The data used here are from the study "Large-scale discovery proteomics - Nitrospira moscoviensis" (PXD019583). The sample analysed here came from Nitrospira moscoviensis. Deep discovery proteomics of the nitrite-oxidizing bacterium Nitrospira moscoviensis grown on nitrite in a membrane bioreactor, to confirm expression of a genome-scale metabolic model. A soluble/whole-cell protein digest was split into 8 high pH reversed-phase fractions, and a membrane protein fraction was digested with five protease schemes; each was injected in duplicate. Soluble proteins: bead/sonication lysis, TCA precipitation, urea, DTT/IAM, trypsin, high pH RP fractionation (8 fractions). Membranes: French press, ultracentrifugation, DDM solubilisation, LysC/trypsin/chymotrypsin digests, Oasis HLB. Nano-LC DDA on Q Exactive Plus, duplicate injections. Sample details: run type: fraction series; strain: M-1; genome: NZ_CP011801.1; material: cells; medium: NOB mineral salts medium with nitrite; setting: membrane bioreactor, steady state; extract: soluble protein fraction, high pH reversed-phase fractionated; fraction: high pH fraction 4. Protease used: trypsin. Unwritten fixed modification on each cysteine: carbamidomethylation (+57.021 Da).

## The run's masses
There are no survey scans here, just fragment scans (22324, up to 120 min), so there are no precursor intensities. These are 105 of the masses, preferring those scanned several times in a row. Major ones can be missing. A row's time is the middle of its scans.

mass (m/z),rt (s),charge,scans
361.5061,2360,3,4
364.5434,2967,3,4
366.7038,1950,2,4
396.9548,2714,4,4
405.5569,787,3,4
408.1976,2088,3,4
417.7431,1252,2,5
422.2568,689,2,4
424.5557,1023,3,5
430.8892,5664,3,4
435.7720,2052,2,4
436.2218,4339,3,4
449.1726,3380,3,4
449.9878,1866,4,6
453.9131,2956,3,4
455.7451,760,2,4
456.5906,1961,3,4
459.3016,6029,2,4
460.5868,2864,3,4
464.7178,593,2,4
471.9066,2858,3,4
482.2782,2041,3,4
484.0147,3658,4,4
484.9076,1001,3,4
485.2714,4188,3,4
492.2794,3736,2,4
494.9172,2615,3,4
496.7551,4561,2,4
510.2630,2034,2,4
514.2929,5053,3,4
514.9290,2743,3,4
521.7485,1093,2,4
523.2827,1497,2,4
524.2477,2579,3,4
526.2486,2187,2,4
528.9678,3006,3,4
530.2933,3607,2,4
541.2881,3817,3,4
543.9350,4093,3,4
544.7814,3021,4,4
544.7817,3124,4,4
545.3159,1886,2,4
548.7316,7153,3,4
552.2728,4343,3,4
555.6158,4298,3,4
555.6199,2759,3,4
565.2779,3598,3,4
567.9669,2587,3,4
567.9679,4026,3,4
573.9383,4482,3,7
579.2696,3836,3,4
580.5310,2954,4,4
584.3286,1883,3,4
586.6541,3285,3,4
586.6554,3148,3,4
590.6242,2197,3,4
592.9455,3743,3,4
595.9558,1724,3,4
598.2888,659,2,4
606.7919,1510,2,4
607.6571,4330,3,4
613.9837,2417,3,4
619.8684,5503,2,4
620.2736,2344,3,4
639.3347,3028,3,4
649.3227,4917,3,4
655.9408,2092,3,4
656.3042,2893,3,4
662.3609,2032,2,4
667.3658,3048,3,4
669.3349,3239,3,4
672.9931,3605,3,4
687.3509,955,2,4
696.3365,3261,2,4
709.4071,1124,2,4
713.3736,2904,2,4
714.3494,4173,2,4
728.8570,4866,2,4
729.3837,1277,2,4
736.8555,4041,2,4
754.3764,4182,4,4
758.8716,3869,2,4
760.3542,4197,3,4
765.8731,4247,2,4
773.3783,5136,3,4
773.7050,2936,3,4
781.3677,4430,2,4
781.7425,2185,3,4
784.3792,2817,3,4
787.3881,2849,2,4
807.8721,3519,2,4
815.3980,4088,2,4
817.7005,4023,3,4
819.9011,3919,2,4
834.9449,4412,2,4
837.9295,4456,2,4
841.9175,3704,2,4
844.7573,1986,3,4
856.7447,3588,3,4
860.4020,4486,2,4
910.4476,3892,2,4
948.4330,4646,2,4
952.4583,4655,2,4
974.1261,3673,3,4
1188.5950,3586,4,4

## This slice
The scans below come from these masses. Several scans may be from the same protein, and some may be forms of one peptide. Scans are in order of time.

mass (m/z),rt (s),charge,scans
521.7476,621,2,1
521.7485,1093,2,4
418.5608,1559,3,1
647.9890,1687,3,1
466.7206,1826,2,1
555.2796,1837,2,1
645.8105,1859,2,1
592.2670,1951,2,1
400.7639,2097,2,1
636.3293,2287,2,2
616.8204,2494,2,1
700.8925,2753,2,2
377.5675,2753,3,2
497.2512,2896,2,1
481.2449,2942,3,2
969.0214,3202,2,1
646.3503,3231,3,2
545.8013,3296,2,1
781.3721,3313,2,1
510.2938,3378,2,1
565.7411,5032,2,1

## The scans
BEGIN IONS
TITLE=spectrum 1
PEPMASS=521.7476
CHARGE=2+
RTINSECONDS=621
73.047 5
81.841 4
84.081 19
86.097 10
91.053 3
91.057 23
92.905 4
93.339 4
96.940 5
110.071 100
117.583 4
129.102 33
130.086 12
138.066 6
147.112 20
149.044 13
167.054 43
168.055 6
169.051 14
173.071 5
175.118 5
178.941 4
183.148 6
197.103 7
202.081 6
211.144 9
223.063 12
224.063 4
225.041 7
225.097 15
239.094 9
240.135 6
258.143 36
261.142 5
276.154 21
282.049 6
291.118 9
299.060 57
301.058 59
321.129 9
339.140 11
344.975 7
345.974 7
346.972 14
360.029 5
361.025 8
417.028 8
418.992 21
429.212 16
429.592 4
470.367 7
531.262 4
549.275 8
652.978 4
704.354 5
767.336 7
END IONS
Shortlist:
#1 ARNYFDEK, probable, 85%
Protein: Putative Acyl-CoA dehydrogenase (NITMOv2_0068, A0A0K2G6F5)
Matched peaks: Imm-K-NH3 at 84.08; y1-H2O at 129.10; y1-NH3 at 130.09; y1 at 147.11; y2-H2O at 258.14; y2 at 276.15; b6 at 767.34

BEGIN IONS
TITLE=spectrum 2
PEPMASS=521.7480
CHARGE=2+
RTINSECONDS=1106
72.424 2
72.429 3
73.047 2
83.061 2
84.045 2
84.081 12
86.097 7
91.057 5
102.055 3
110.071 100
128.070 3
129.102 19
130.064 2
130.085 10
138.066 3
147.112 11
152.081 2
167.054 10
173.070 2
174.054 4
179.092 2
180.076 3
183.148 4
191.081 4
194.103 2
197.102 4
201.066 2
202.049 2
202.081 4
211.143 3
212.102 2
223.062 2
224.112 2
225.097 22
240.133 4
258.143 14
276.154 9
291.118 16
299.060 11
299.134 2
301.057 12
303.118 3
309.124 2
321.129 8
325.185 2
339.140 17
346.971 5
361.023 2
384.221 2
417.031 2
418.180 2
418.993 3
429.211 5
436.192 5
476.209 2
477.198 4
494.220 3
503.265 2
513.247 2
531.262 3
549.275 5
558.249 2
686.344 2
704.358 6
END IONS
Shortlist:
#1 ARNYFDEK, probable, 90%
Protein: Putative Acyl-CoA dehydrogenase (NITMOv2_0068, A0A0K2G6F5)
Matched peaks: Imm-E-H2O at 84.05; Imm-K-NH3 at 84.08; Imm-E at 102.06; y1-H2O at 129.10; y1-NH3 at 130.09; y1 at 147.11; y2-H2O at 258.14; y2 at 276.15; parent-NH3 2+ at 513.25

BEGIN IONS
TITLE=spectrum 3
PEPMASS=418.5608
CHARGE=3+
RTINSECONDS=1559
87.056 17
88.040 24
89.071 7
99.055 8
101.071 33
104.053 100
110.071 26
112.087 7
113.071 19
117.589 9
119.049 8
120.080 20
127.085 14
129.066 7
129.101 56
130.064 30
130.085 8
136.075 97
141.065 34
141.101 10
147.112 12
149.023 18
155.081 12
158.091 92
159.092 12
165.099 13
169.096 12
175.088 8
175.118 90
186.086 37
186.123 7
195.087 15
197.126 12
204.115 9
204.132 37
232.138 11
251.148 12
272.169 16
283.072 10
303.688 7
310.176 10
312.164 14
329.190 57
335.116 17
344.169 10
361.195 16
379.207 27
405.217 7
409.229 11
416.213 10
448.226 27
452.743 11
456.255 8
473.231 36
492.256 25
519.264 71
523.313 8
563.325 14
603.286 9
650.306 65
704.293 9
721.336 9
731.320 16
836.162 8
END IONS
Shortlist:
#1 IHQLAAQYPGR, confident, 99%
Protein: Uncharacterized protein (NITMOv2_1731, A0A0K2GB05)
Matched peaks: Imm-Q at 101.07; Imm-H at 110.07; Imm-R-NH3 at 112.09; Imm-Y at 136.08; y1-NH3 at 158.09; y3 2+ at 165.10; y1 at 175.12; y2 at 232.14; b2 at 251.15; y3-NH3 at 312.16; y3 at 329.19; b3-H2O at 361.20; b3 at 379.21; y4 at 492.26; b5 at 563.33; y5-NH3 at 603.29

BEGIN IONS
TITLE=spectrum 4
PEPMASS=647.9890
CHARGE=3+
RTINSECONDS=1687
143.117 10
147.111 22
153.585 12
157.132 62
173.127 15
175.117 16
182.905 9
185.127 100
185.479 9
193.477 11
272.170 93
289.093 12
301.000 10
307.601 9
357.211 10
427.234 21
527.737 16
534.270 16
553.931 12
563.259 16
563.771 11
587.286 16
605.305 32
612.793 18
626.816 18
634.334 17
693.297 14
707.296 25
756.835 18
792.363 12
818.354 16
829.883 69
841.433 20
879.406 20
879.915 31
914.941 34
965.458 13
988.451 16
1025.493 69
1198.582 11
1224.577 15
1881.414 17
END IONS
Shortlist:
#1 IAVSCTRPTDHVACQVK, probable, 90%
Protein: Pyridoxamine 5'-phosphate oxidase putative domain-containing protein (NITMOv2_0463, A0A0K2G7S5)
Matched peaks: y1 at 147.11; a2 at 157.13; b2 at 185.13; y3-NH3 at 357.21; y4 at 534.27; y5 at 605.31; y14 2+ at 829.88; y7 at 841.43; y16 2+ at 914.94

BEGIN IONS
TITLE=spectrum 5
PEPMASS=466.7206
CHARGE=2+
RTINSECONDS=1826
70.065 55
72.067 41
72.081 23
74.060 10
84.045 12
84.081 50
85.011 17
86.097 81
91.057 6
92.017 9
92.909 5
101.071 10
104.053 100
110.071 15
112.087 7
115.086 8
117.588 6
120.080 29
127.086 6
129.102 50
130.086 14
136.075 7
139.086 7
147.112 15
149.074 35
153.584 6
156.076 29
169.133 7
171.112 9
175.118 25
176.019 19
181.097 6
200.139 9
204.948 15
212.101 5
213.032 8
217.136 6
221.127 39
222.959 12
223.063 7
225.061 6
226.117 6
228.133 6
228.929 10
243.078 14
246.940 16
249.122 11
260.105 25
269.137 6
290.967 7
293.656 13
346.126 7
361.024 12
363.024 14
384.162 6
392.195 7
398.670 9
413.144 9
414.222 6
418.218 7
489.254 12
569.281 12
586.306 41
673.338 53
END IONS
Shortlist:
#1 MQSPAGWR, confident, 99%
Protein: Cupin (NITMOv2_4099, A0A0K2GHS6)
Matched peaks: Imm-P at 70.07; Imm-Q-NH3 at 84.05; Imm-Q at 101.07; Imm-M at 104.05; Imm-R-NH3 at 112.09; y1 at 175.12; internal PAG at 226.12; b2-NH3 at 243.08; b2 at 260.11; y5 2+ at 293.66; y7-H2O 2+ at 392.20; y3 at 418.22; y4 at 489.25; y5-NH3 at 569.28; y5 at 586.31; y6 at 673.34

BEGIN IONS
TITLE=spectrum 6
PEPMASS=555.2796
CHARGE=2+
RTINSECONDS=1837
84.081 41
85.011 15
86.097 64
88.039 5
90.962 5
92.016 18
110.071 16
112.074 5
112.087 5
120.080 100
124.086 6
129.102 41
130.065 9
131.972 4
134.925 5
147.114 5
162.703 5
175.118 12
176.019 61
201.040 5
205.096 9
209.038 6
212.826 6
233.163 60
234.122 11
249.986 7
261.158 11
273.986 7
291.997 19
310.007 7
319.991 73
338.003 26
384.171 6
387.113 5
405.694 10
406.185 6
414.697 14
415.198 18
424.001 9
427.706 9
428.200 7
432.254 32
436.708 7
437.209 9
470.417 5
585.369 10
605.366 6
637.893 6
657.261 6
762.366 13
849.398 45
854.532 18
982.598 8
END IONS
Shortlist:
#1 LFSGSADGTVR, probable, 90%
Protein: Uncharacterized protein (NITMOv2_1067, A0A0K2G969)
Matched peaks: Imm-L/I at 86.10; Imm-D at 88.04; Imm-R-NH3 at 112.09; Imm-F at 120.08; y1 at 175.12; a2 at 233.16; b2 at 261.16; y4 at 432.25; y8 at 762.37; y9 at 849.40

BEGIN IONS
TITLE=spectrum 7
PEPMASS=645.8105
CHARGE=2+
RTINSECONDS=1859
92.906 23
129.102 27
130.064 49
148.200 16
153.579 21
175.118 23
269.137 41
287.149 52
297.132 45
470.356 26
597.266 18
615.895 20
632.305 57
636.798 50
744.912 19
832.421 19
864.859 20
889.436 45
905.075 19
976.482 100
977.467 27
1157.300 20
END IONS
Shortlist:
#1 QWSGSLSQNAGR, probable, 90%
Protein: Radical SAM superfamily protein (NITMOv2_0499, A0A0K2G7N6)
Matched peaks: y1 at 175.12; a2 at 287.15; b2-H2O at 297.13; y6 at 632.31; parent-H2O 2+ at 636.80; y8 at 832.42; y9 at 889.44; y10 at 976.48

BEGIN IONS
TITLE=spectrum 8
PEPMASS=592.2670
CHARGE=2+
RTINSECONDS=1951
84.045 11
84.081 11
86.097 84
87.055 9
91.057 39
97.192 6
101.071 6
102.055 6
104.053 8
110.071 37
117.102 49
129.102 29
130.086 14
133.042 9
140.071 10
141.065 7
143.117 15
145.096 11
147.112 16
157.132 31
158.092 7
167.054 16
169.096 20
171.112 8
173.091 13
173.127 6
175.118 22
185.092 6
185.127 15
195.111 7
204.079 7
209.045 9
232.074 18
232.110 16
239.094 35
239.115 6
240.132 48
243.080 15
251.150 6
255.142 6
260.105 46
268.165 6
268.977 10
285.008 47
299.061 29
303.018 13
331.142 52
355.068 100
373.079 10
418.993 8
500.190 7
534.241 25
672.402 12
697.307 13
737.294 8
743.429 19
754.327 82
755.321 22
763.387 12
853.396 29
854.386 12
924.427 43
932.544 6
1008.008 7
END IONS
Shortlist:
#1 VCAVGYGMGNR, confident, 99%
Protein: phosphoglycolate phosphatase (NITMOv2_4604, A0A0K2GJ61)
Matched peaks: Imm-N at 87.06; Imm-M at 104.05; Imm-C(cam) at 133.04; y1-NH3 at 158.09; y1 at 175.12; a2 at 232.11; b2 at 260.11; b3 at 331.14; y5 at 534.24; y6 at 697.31; y7-NH3 at 737.29; y7 at 754.33; y8 at 853.40; y9 at 924.43

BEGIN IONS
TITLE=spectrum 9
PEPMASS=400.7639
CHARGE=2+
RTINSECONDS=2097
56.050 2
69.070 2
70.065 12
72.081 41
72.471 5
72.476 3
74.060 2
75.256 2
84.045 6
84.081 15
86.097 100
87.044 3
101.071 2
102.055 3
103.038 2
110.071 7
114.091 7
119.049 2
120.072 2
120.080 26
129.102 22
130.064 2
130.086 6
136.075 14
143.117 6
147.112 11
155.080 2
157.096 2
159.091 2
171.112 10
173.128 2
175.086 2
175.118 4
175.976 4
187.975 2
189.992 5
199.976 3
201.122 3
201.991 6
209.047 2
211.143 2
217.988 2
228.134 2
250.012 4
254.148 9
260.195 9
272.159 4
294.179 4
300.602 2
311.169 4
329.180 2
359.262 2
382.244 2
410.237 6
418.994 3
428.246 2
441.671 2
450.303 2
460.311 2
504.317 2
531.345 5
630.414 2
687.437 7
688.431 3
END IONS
Shortlist:
#1 LGVATVIK, confident, 99%
Protein: Putative Blue copper protein (Modular protein) (NITMOv2_3829, A0A0K2GGX5)
Matched peaks: Imm-V at 72.08; Imm-T at 74.06; Imm-K-NH3 at 84.08; Imm-L/I at 86.10; y1-H2O at 129.10; y1-NH3 at 130.09; a2 at 143.12; y1 at 147.11; internal GV at 157.10; b2 at 171.11; internal TV-CO at 173.13; internal TV at 201.12; internal GVA at 228.13; internal VAT-H2O at 254.15; y2 at 260.20; internal VAT at 272.16; internal GVAT at 329.18; y3 at 359.26; y4 at 460.31; y5 at 531.35; y6 at 630.41; y7 at 687.44

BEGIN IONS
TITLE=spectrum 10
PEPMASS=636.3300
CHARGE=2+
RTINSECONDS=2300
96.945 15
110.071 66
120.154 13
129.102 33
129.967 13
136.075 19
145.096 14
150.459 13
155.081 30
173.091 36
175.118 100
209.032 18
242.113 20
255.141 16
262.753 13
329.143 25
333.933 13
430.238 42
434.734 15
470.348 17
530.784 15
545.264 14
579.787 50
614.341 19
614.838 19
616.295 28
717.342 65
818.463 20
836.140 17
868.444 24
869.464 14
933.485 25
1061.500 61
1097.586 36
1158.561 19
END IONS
Shortlist:
#1 IPGSSLTADASPR, confident, 99%
Protein: DNA gyrase inhibitor YacG (yacG, A0A0K2GI93)
Matched peaks: y1 at 175.12; internal PGS at 242.11; y2-NH3 at 255.14; internal PGSS at 329.14; y4 at 430.24; y5 at 545.26; y12 2+ at 579.79; y6 at 616.30; y7 at 717.34; y11 at 1061.50; y12 at 1158.56

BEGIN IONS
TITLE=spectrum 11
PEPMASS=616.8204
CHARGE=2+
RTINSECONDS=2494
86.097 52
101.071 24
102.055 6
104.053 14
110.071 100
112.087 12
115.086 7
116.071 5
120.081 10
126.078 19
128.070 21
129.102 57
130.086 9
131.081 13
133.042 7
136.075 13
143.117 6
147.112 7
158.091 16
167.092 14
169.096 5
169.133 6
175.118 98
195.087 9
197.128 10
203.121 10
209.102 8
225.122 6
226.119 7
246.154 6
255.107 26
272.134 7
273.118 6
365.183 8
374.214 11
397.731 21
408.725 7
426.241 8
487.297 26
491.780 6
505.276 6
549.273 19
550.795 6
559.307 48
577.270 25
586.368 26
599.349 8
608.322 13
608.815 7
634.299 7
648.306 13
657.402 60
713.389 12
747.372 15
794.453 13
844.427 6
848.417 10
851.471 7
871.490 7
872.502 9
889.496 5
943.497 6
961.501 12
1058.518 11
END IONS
Shortlist:
#1 DRLTINMVDR, confident, 99%
Protein: OmpA-like domain-containing protein (NITMOv2_2507, A0A0K2GD97)
Matched peaks: Imm-L/I at 86.10; Imm-M at 104.05; Imm-R-NH3 at 112.09; y1-NH3 at 158.09; y1 at 175.12; b2-NH3 at 255.11; b2 at 272.13; y2-NH3 at 273.12; y6-H2O 2+ at 365.18; y9-NH3 2+ at 550.80; y9 2+ at 559.31; b5 at 599.35; y5 at 634.30; b6 at 713.39; y6 at 747.37; b7 at 844.43; y7 at 848.42; b8 at 943.50; y8 at 961.50; b9 at 1058.52

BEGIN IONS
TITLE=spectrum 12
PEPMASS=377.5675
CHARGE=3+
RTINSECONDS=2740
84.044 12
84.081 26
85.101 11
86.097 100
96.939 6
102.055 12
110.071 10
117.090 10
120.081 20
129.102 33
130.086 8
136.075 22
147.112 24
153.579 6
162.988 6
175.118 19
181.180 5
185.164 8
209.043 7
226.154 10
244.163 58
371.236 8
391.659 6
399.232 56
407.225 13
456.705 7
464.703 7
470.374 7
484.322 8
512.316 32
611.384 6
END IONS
Shortlist:
#1 RIEIVLYPK, confident, 99%
Protein: OmpA-like domain-containing protein (NITMOv2_2507, A0A0K2GD97)
Matched peaks: Imm-E-H2O at 84.04; Imm-K-NH3 at 84.08; Imm-L/I at 86.10; Imm-E at 102.06; y1-H2O at 129.10; y1-NH3 at 130.09; Imm-Y at 136.08; y1 at 147.11; y2-H2O at 226.15; y2 at 244.16; a3 at 371.24; b3 at 399.23; y3 at 407.23; a4 at 484.32; b4 at 512.32; b5 at 611.38

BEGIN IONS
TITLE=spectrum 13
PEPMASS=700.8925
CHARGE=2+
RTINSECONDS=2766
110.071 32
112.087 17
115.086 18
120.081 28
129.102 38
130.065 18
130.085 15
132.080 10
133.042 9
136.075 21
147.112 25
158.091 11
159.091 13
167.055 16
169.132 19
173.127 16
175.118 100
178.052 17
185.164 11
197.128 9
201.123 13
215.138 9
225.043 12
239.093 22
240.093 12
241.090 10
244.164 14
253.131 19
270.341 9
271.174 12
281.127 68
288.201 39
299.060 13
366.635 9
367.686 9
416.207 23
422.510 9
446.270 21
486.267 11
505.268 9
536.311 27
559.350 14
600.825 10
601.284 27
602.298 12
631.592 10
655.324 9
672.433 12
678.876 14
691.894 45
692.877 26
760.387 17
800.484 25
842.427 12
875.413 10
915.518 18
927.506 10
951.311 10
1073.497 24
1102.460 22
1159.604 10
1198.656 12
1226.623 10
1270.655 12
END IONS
Shortlist:
#1 LSERDQLIGTLR, confident, 99%
Protein: OmpA-like domain-containing protein (NITMOv2_2507, A0A0K2GD97)
Matched peaks: Imm-R-NH3 at 112.09; y1-NH3 at 158.09; a2 at 173.13; y1 at 175.12; b2 at 201.12; y2-NH3 at 271.17; y2 at 288.20; y4 at 446.27; b4 at 486.27; y9 2+ at 536.31; y5 at 559.35; y10 2+ at 600.83; b5 at 601.28; y6 at 672.43; parent-H2O 2+ at 691.89; y7 at 800.48; b7 at 842.43; y8 at 915.52; y11-NH3 at 1270.66

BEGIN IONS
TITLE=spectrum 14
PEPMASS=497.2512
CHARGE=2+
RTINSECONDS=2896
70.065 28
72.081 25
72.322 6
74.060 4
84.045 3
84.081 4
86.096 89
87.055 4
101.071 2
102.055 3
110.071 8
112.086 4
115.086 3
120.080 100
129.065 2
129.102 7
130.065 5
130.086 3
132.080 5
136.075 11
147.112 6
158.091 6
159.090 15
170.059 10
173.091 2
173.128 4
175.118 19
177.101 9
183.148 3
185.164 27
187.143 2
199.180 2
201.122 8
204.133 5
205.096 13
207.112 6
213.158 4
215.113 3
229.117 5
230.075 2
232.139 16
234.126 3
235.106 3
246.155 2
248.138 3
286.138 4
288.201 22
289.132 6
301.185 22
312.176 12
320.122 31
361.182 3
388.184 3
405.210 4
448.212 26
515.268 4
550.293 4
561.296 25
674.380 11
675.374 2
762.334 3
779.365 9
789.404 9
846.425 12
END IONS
Shortlist:
#1 FGDLLSEGR, confident, 99%
Protein: AMP nucleosidase (NITMOv2_4287, A0A0K2GIH1)
Matched peaks: Imm-E-H2O at 84.05; Imm-L/I at 86.10; Imm-E at 102.06; Imm-R-NH3 at 112.09; Imm-F at 120.08; y1-NH3 at 158.09; internal LS-CO at 173.13; y1 at 175.12; a2 at 177.10; internal LS at 201.12; b2 at 205.10; y2-NH3 at 215.11; internal DL at 229.12; y2 at 232.14; internal GDL at 286.14; b3 at 320.12; y3 at 361.18; y4 at 448.21; y5 at 561.30; y6 at 674.38; y7 at 789.40; y8 at 846.43

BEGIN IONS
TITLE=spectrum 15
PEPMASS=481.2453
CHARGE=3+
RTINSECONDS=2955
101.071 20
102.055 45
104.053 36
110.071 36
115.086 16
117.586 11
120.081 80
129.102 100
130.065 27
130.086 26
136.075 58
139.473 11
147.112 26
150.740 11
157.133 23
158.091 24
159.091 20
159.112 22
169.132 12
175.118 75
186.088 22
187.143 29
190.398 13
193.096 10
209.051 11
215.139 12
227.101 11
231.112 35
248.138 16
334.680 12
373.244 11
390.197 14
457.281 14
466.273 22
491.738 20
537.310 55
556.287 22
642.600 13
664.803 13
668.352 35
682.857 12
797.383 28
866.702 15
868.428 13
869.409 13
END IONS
Shortlist:
#1 QFALNAEMAYKR, confident, 99%
Protein: Outer membrane protein beta-barrel domain-containing protein (NITMOv2_0306, A0A0K2G798)
Matched peaks: a1 at 101.07; Imm-E at 102.06; Imm-M at 104.05; Imm-F at 120.08; Imm-Y at 136.08; y1-NH3 at 158.09; y1 at 175.12; internal NA at 186.09; a2 at 248.14; y5 2+ at 334.68; y6-H2O 2+ at 390.20; y3 at 466.27; y8 2+ at 491.74; y4 at 537.31; b5-H2O at 556.29; y5 at 668.35; y6 at 797.38; y7 at 868.43

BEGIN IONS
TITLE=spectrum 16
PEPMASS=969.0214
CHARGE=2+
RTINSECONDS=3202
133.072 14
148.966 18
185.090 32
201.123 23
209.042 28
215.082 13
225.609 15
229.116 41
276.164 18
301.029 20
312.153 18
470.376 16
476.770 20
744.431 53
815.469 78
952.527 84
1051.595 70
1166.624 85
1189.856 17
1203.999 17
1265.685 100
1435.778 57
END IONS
Shortlist:
#1 VETTAGIVDVHAGQAVITR, confident, 99%
Protein: Cupin (NITMOv2_4099, A0A0K2GHS6)
Matched peaks: a2 at 201.12; b2 at 229.12; y2 at 276.16; b3-H2O at 312.15; y9 2+ at 476.77; y7 at 744.43; y8 at 815.47; y9 at 952.53; y10 at 1051.60; y11 at 1166.62; y12 at 1265.69; y14 at 1435.78

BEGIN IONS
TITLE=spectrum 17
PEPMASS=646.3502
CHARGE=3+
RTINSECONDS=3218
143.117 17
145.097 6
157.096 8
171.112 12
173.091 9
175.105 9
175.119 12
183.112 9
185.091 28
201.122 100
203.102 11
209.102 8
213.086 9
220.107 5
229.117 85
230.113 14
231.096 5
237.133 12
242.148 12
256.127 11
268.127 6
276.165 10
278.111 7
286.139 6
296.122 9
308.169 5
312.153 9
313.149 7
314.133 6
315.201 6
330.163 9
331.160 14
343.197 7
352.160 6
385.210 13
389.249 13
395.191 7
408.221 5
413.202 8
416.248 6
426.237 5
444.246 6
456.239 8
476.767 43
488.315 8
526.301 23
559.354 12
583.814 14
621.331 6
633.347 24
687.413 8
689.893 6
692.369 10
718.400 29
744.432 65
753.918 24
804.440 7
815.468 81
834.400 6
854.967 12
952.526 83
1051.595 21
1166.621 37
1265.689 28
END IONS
Same neutral mass as scan 16, at another charge and at about the same time. Recurring here: that scan's y2, y7, y8, y9, y9 2+, y10, y11 and y12.
Shortlist:
#1 VETTAGIVDVHAGQAVITR, confident, 99%
Protein: Cupin (NITMOv2_4099, A0A0K2GHS6)
Matched peaks: internal GI-CO at 143.12; internal TA-CO at 145.10; internal GI at 171.11; internal TA at 173.09; internal TT-CO at 175.11; y1 at 175.12; internal TT-H2O at 185.09; a2 at 201.12; internal TT at 203.10; internal HA at 209.10; internal ET-H2O at 213.09; b2 at 229.12; internal TAG at 230.11; internal ET at 231.10; internal VH at 237.13; internal AGI at 242.15; y2 at 276.17; internal VHA at 308.17; b3-H2O at 312.15; b3 at 330.16; internal TTAG at 331.16; internal TAGI at 343.20; internal DVH at 352.16; y3 at 389.25; b4-H2O at 413.20; y9 2+ at 476.77; y4 at 488.32; y10 2+ at 526.30; y5 at 559.35; y11 2+ at 583.81; y12 2+ at 633.35; y6 at 687.41; y13 2+ at 689.89; y14 2+ at 718.40; y7 at 744.43; y15 2+ at 753.92; y16 2+ at 804.44; y8 at 815.47; y17 2+ at 854.97; y9 at 952.53; y10 at 1051.60; y11 at 1166.62; y12 at 1265.69

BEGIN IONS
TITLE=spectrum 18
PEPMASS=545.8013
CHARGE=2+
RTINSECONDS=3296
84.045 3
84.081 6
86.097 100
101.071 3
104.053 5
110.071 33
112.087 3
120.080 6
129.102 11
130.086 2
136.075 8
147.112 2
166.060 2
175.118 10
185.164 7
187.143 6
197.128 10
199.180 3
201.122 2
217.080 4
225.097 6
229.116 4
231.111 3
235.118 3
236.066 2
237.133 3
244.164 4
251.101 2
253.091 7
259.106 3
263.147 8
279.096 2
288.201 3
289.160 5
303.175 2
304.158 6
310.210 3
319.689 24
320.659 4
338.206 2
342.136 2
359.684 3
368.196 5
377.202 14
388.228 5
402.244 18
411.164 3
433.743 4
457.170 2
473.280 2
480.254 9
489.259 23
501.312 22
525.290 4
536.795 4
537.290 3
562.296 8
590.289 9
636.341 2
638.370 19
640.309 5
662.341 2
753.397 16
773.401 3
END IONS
Shortlist:
#1 [Gln->pyro-Glu]-QLIDHVNRL, confident, 99%
Protein: AMP nucleosidase (NITMOv2_4287, A0A0K2GIH1)
Matched peaks: a1 at 84.05; Imm-L/I at 86.10; Imm-Q at 101.07; Imm-H at 110.07; Imm-R-NH3 at 112.09; a2 at 197.13; internal ID-CO at 201.12; internal DH-CO at 225.10; internal ID at 229.12; internal HV at 237.13; internal DH at 253.09; y2 at 288.20; a3 at 310.21; y5 2+ at 319.69; b3 at 338.21; y6-H2O 2+ at 368.20; y6 2+ at 377.20; y3 at 402.24; y7 2+ at 433.74; b8 2+ at 480.25; y4 at 501.31; parent-H2O 2+ at 536.80; parent-NH3 2+ at 537.29; a5 at 562.30; b5 at 590.29; y5 at 638.37; y6 at 753.40

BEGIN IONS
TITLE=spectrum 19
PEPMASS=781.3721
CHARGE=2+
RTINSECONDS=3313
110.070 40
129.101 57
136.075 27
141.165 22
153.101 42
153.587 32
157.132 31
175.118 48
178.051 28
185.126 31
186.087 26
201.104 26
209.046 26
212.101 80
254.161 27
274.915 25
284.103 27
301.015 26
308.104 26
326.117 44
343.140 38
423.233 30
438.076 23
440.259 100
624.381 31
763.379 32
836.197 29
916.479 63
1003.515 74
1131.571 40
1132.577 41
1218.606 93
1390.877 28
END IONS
Shortlist:
#1 NPMSQSYEALPRPA selected as M+1, confident, 99%
Protein: Uncharacterized protein (NITMOv2_1731, A0A0K2GB05)
Matched peaks: Imm-Y at 136.08; internal AL-CO at 157.13; internal AL at 185.13; b2 at 212.10; internal PR at 254.16; b3-NH3 at 326.12; b3 at 343.14; y4-NH3 at 423.23; y4 at 440.26; y6 at 624.38; y8 at 916.48; y9 at 1003.52; y10 at 1131.57; y10 13C at 1132.58; y11 at 1218.61

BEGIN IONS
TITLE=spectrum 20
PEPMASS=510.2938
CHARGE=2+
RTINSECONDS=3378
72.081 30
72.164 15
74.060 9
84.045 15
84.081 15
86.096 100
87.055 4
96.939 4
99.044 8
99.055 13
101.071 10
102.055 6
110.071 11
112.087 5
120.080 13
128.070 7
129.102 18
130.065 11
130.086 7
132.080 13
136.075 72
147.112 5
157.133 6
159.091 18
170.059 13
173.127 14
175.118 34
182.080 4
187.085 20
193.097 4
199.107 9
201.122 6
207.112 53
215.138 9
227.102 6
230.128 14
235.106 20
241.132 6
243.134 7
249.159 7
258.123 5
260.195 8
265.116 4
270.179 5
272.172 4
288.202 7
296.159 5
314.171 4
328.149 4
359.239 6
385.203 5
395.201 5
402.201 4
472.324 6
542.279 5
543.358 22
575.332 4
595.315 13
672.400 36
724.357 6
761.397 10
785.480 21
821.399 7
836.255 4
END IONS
Shortlist:
#1 AYIEALAIR, confident, 99%
Protein: Tetratricopeptide repeat protein (NITMOv2_0020, A0A0K2G6J2)
Matched peaks: Imm-E-H2O at 84.05; Imm-L/I at 86.10; Imm-E at 102.06; Imm-R-NH3 at 112.09; Imm-Y at 136.08; y1 at 175.12; a2 at 207.11; internal IE-CO at 215.14; b2 at 235.11; internal IE at 243.13; y2 at 288.20; internal IEA-H2O at 296.16; internal IEA at 314.17; y3 at 359.24; internal EALA at 385.20; y4 at 472.32; y5 at 543.36; y6 at 672.40; y7 at 785.48

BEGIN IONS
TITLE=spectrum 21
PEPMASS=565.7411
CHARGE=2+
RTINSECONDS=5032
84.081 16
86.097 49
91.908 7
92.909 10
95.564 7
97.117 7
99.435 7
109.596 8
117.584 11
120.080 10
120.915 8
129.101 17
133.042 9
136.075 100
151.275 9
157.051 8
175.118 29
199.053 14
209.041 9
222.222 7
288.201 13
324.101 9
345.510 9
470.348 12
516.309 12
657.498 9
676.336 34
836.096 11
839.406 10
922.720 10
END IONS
Shortlist:
#1 CMYCDILR, confident, 99%
Protein: Galactose-1-phosphate uridylyltransferase (galT, A0A0K2GGP8)
Matched peaks: Imm-L/I at 86.10; a1 at 133.04; Imm-Y at 136.08; y1 at 175.12; y2 at 288.20; internal YC at 324.10; y4 at 516.31; y5 at 676.34; y6 at 839.41

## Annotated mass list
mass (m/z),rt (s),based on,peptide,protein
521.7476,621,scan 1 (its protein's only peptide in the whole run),ARNYFDEK,Putative Acyl-CoA dehydrogenase (A0A0K2G6F5) (rests on one peptide)
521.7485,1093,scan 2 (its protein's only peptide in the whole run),ARNYFDEK,Putative Acyl-CoA dehydrogenase (A0A0K2G6F5) (rests on one peptide)
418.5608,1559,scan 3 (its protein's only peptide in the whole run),IHQLAAQYPGR,Uncharacterized protein (A0A0K2GB05) (rests on one peptide)
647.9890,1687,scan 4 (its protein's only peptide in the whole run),IAVSCTRPTDHVACQVK,Pyridoxamine 5'-phosphate oxidase putative domain-containing protein (A0A0K2G7S5) (rests on one peptide)
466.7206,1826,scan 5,MQSPAGWR,Cupin (A0A0K2GHS6)
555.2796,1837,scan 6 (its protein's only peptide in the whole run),LFSGSADGTVR,Uncharacterized protein (A0A0K2G969) (rests on one peptide)
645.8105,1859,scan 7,QWSGSLSQNAGR,Radical SAM superfamily protein (A0A0K2G7N6)
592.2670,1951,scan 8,VCAVGYGMGNR,phosphoglycolate phosphatase (A0A0K2GJ61)
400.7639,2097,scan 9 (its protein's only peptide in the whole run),LGVATVIK,Putative Blue copper protein (Modular protein) (A0A0K2GGX5) (rests on one peptide)
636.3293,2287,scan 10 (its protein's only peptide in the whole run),IPGSSLTADASPR,yacG (rests on one peptide)
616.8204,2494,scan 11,DRLTINMVDR,OmpA-like domain-containing protein (A0A0K2GD97)
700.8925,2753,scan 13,LSERDQLIGTLR,OmpA-like domain-containing protein (A0A0K2GD97)
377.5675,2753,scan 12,RIEIVLYPK,OmpA-like domain-containing protein (A0A0K2GD97)
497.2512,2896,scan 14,FGDLLSEGR,AMP nucleosidase (A0A0K2GIH1)
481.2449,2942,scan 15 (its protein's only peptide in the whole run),QFALNAEMAYKR,Outer membrane protein beta-barrel domain-containing protein (A0A0K2G798) (rests on one peptide)
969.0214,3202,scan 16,VETTAGIVDVHAGQAVITR,Cupin (A0A0K2GHS6)
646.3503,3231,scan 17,VETTAGIVDVHAGQAVITR,Cupin (A0A0K2GHS6)
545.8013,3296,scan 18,[Gln->pyro-Glu]-QLIDHVNRL,AMP nucleosidase (A0A0K2GIH1)
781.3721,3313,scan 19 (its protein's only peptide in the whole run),NPMSQSYEALPRPA selected as M+1,Uncharacterized protein (A0A0K2GB05) (rests on one peptide)
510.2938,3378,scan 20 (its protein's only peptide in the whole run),AYIEALAIR,Tetratricopeptide repeat protein (A0A0K2G6J2) (rests on one peptide)
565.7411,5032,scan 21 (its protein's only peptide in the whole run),CMYCDILR,galT (rests on one peptide)

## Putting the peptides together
- Scans 3 and 19: 2 peptides of Uncharacterized protein (NITMOv2_1731, A0A0K2GB05). These scans cover residues 133-143 and 399-412 of its 412 residues.
- Scans 5, 16 and 17: 2 peptides of Cupin (NITMOv2_4099, A0A0K2GHS6). These scans cover residues 40-47 and 68-86 of its 121 residues.
- Scans 11, 12 and 13: 3 peptides of OmpA-like domain-containing protein (NITMOv2_2507, A0A0K2GD97). These scans cover residues 239-250, 380-389 and 495-503 of its 513 residues.
- Scans 14 and 18: 2 peptides of AMP nucleosidase (NITMOv2_4287, A0A0K2GIH1). These scans cover residues 299-307 and 343-351 of its 351 residues.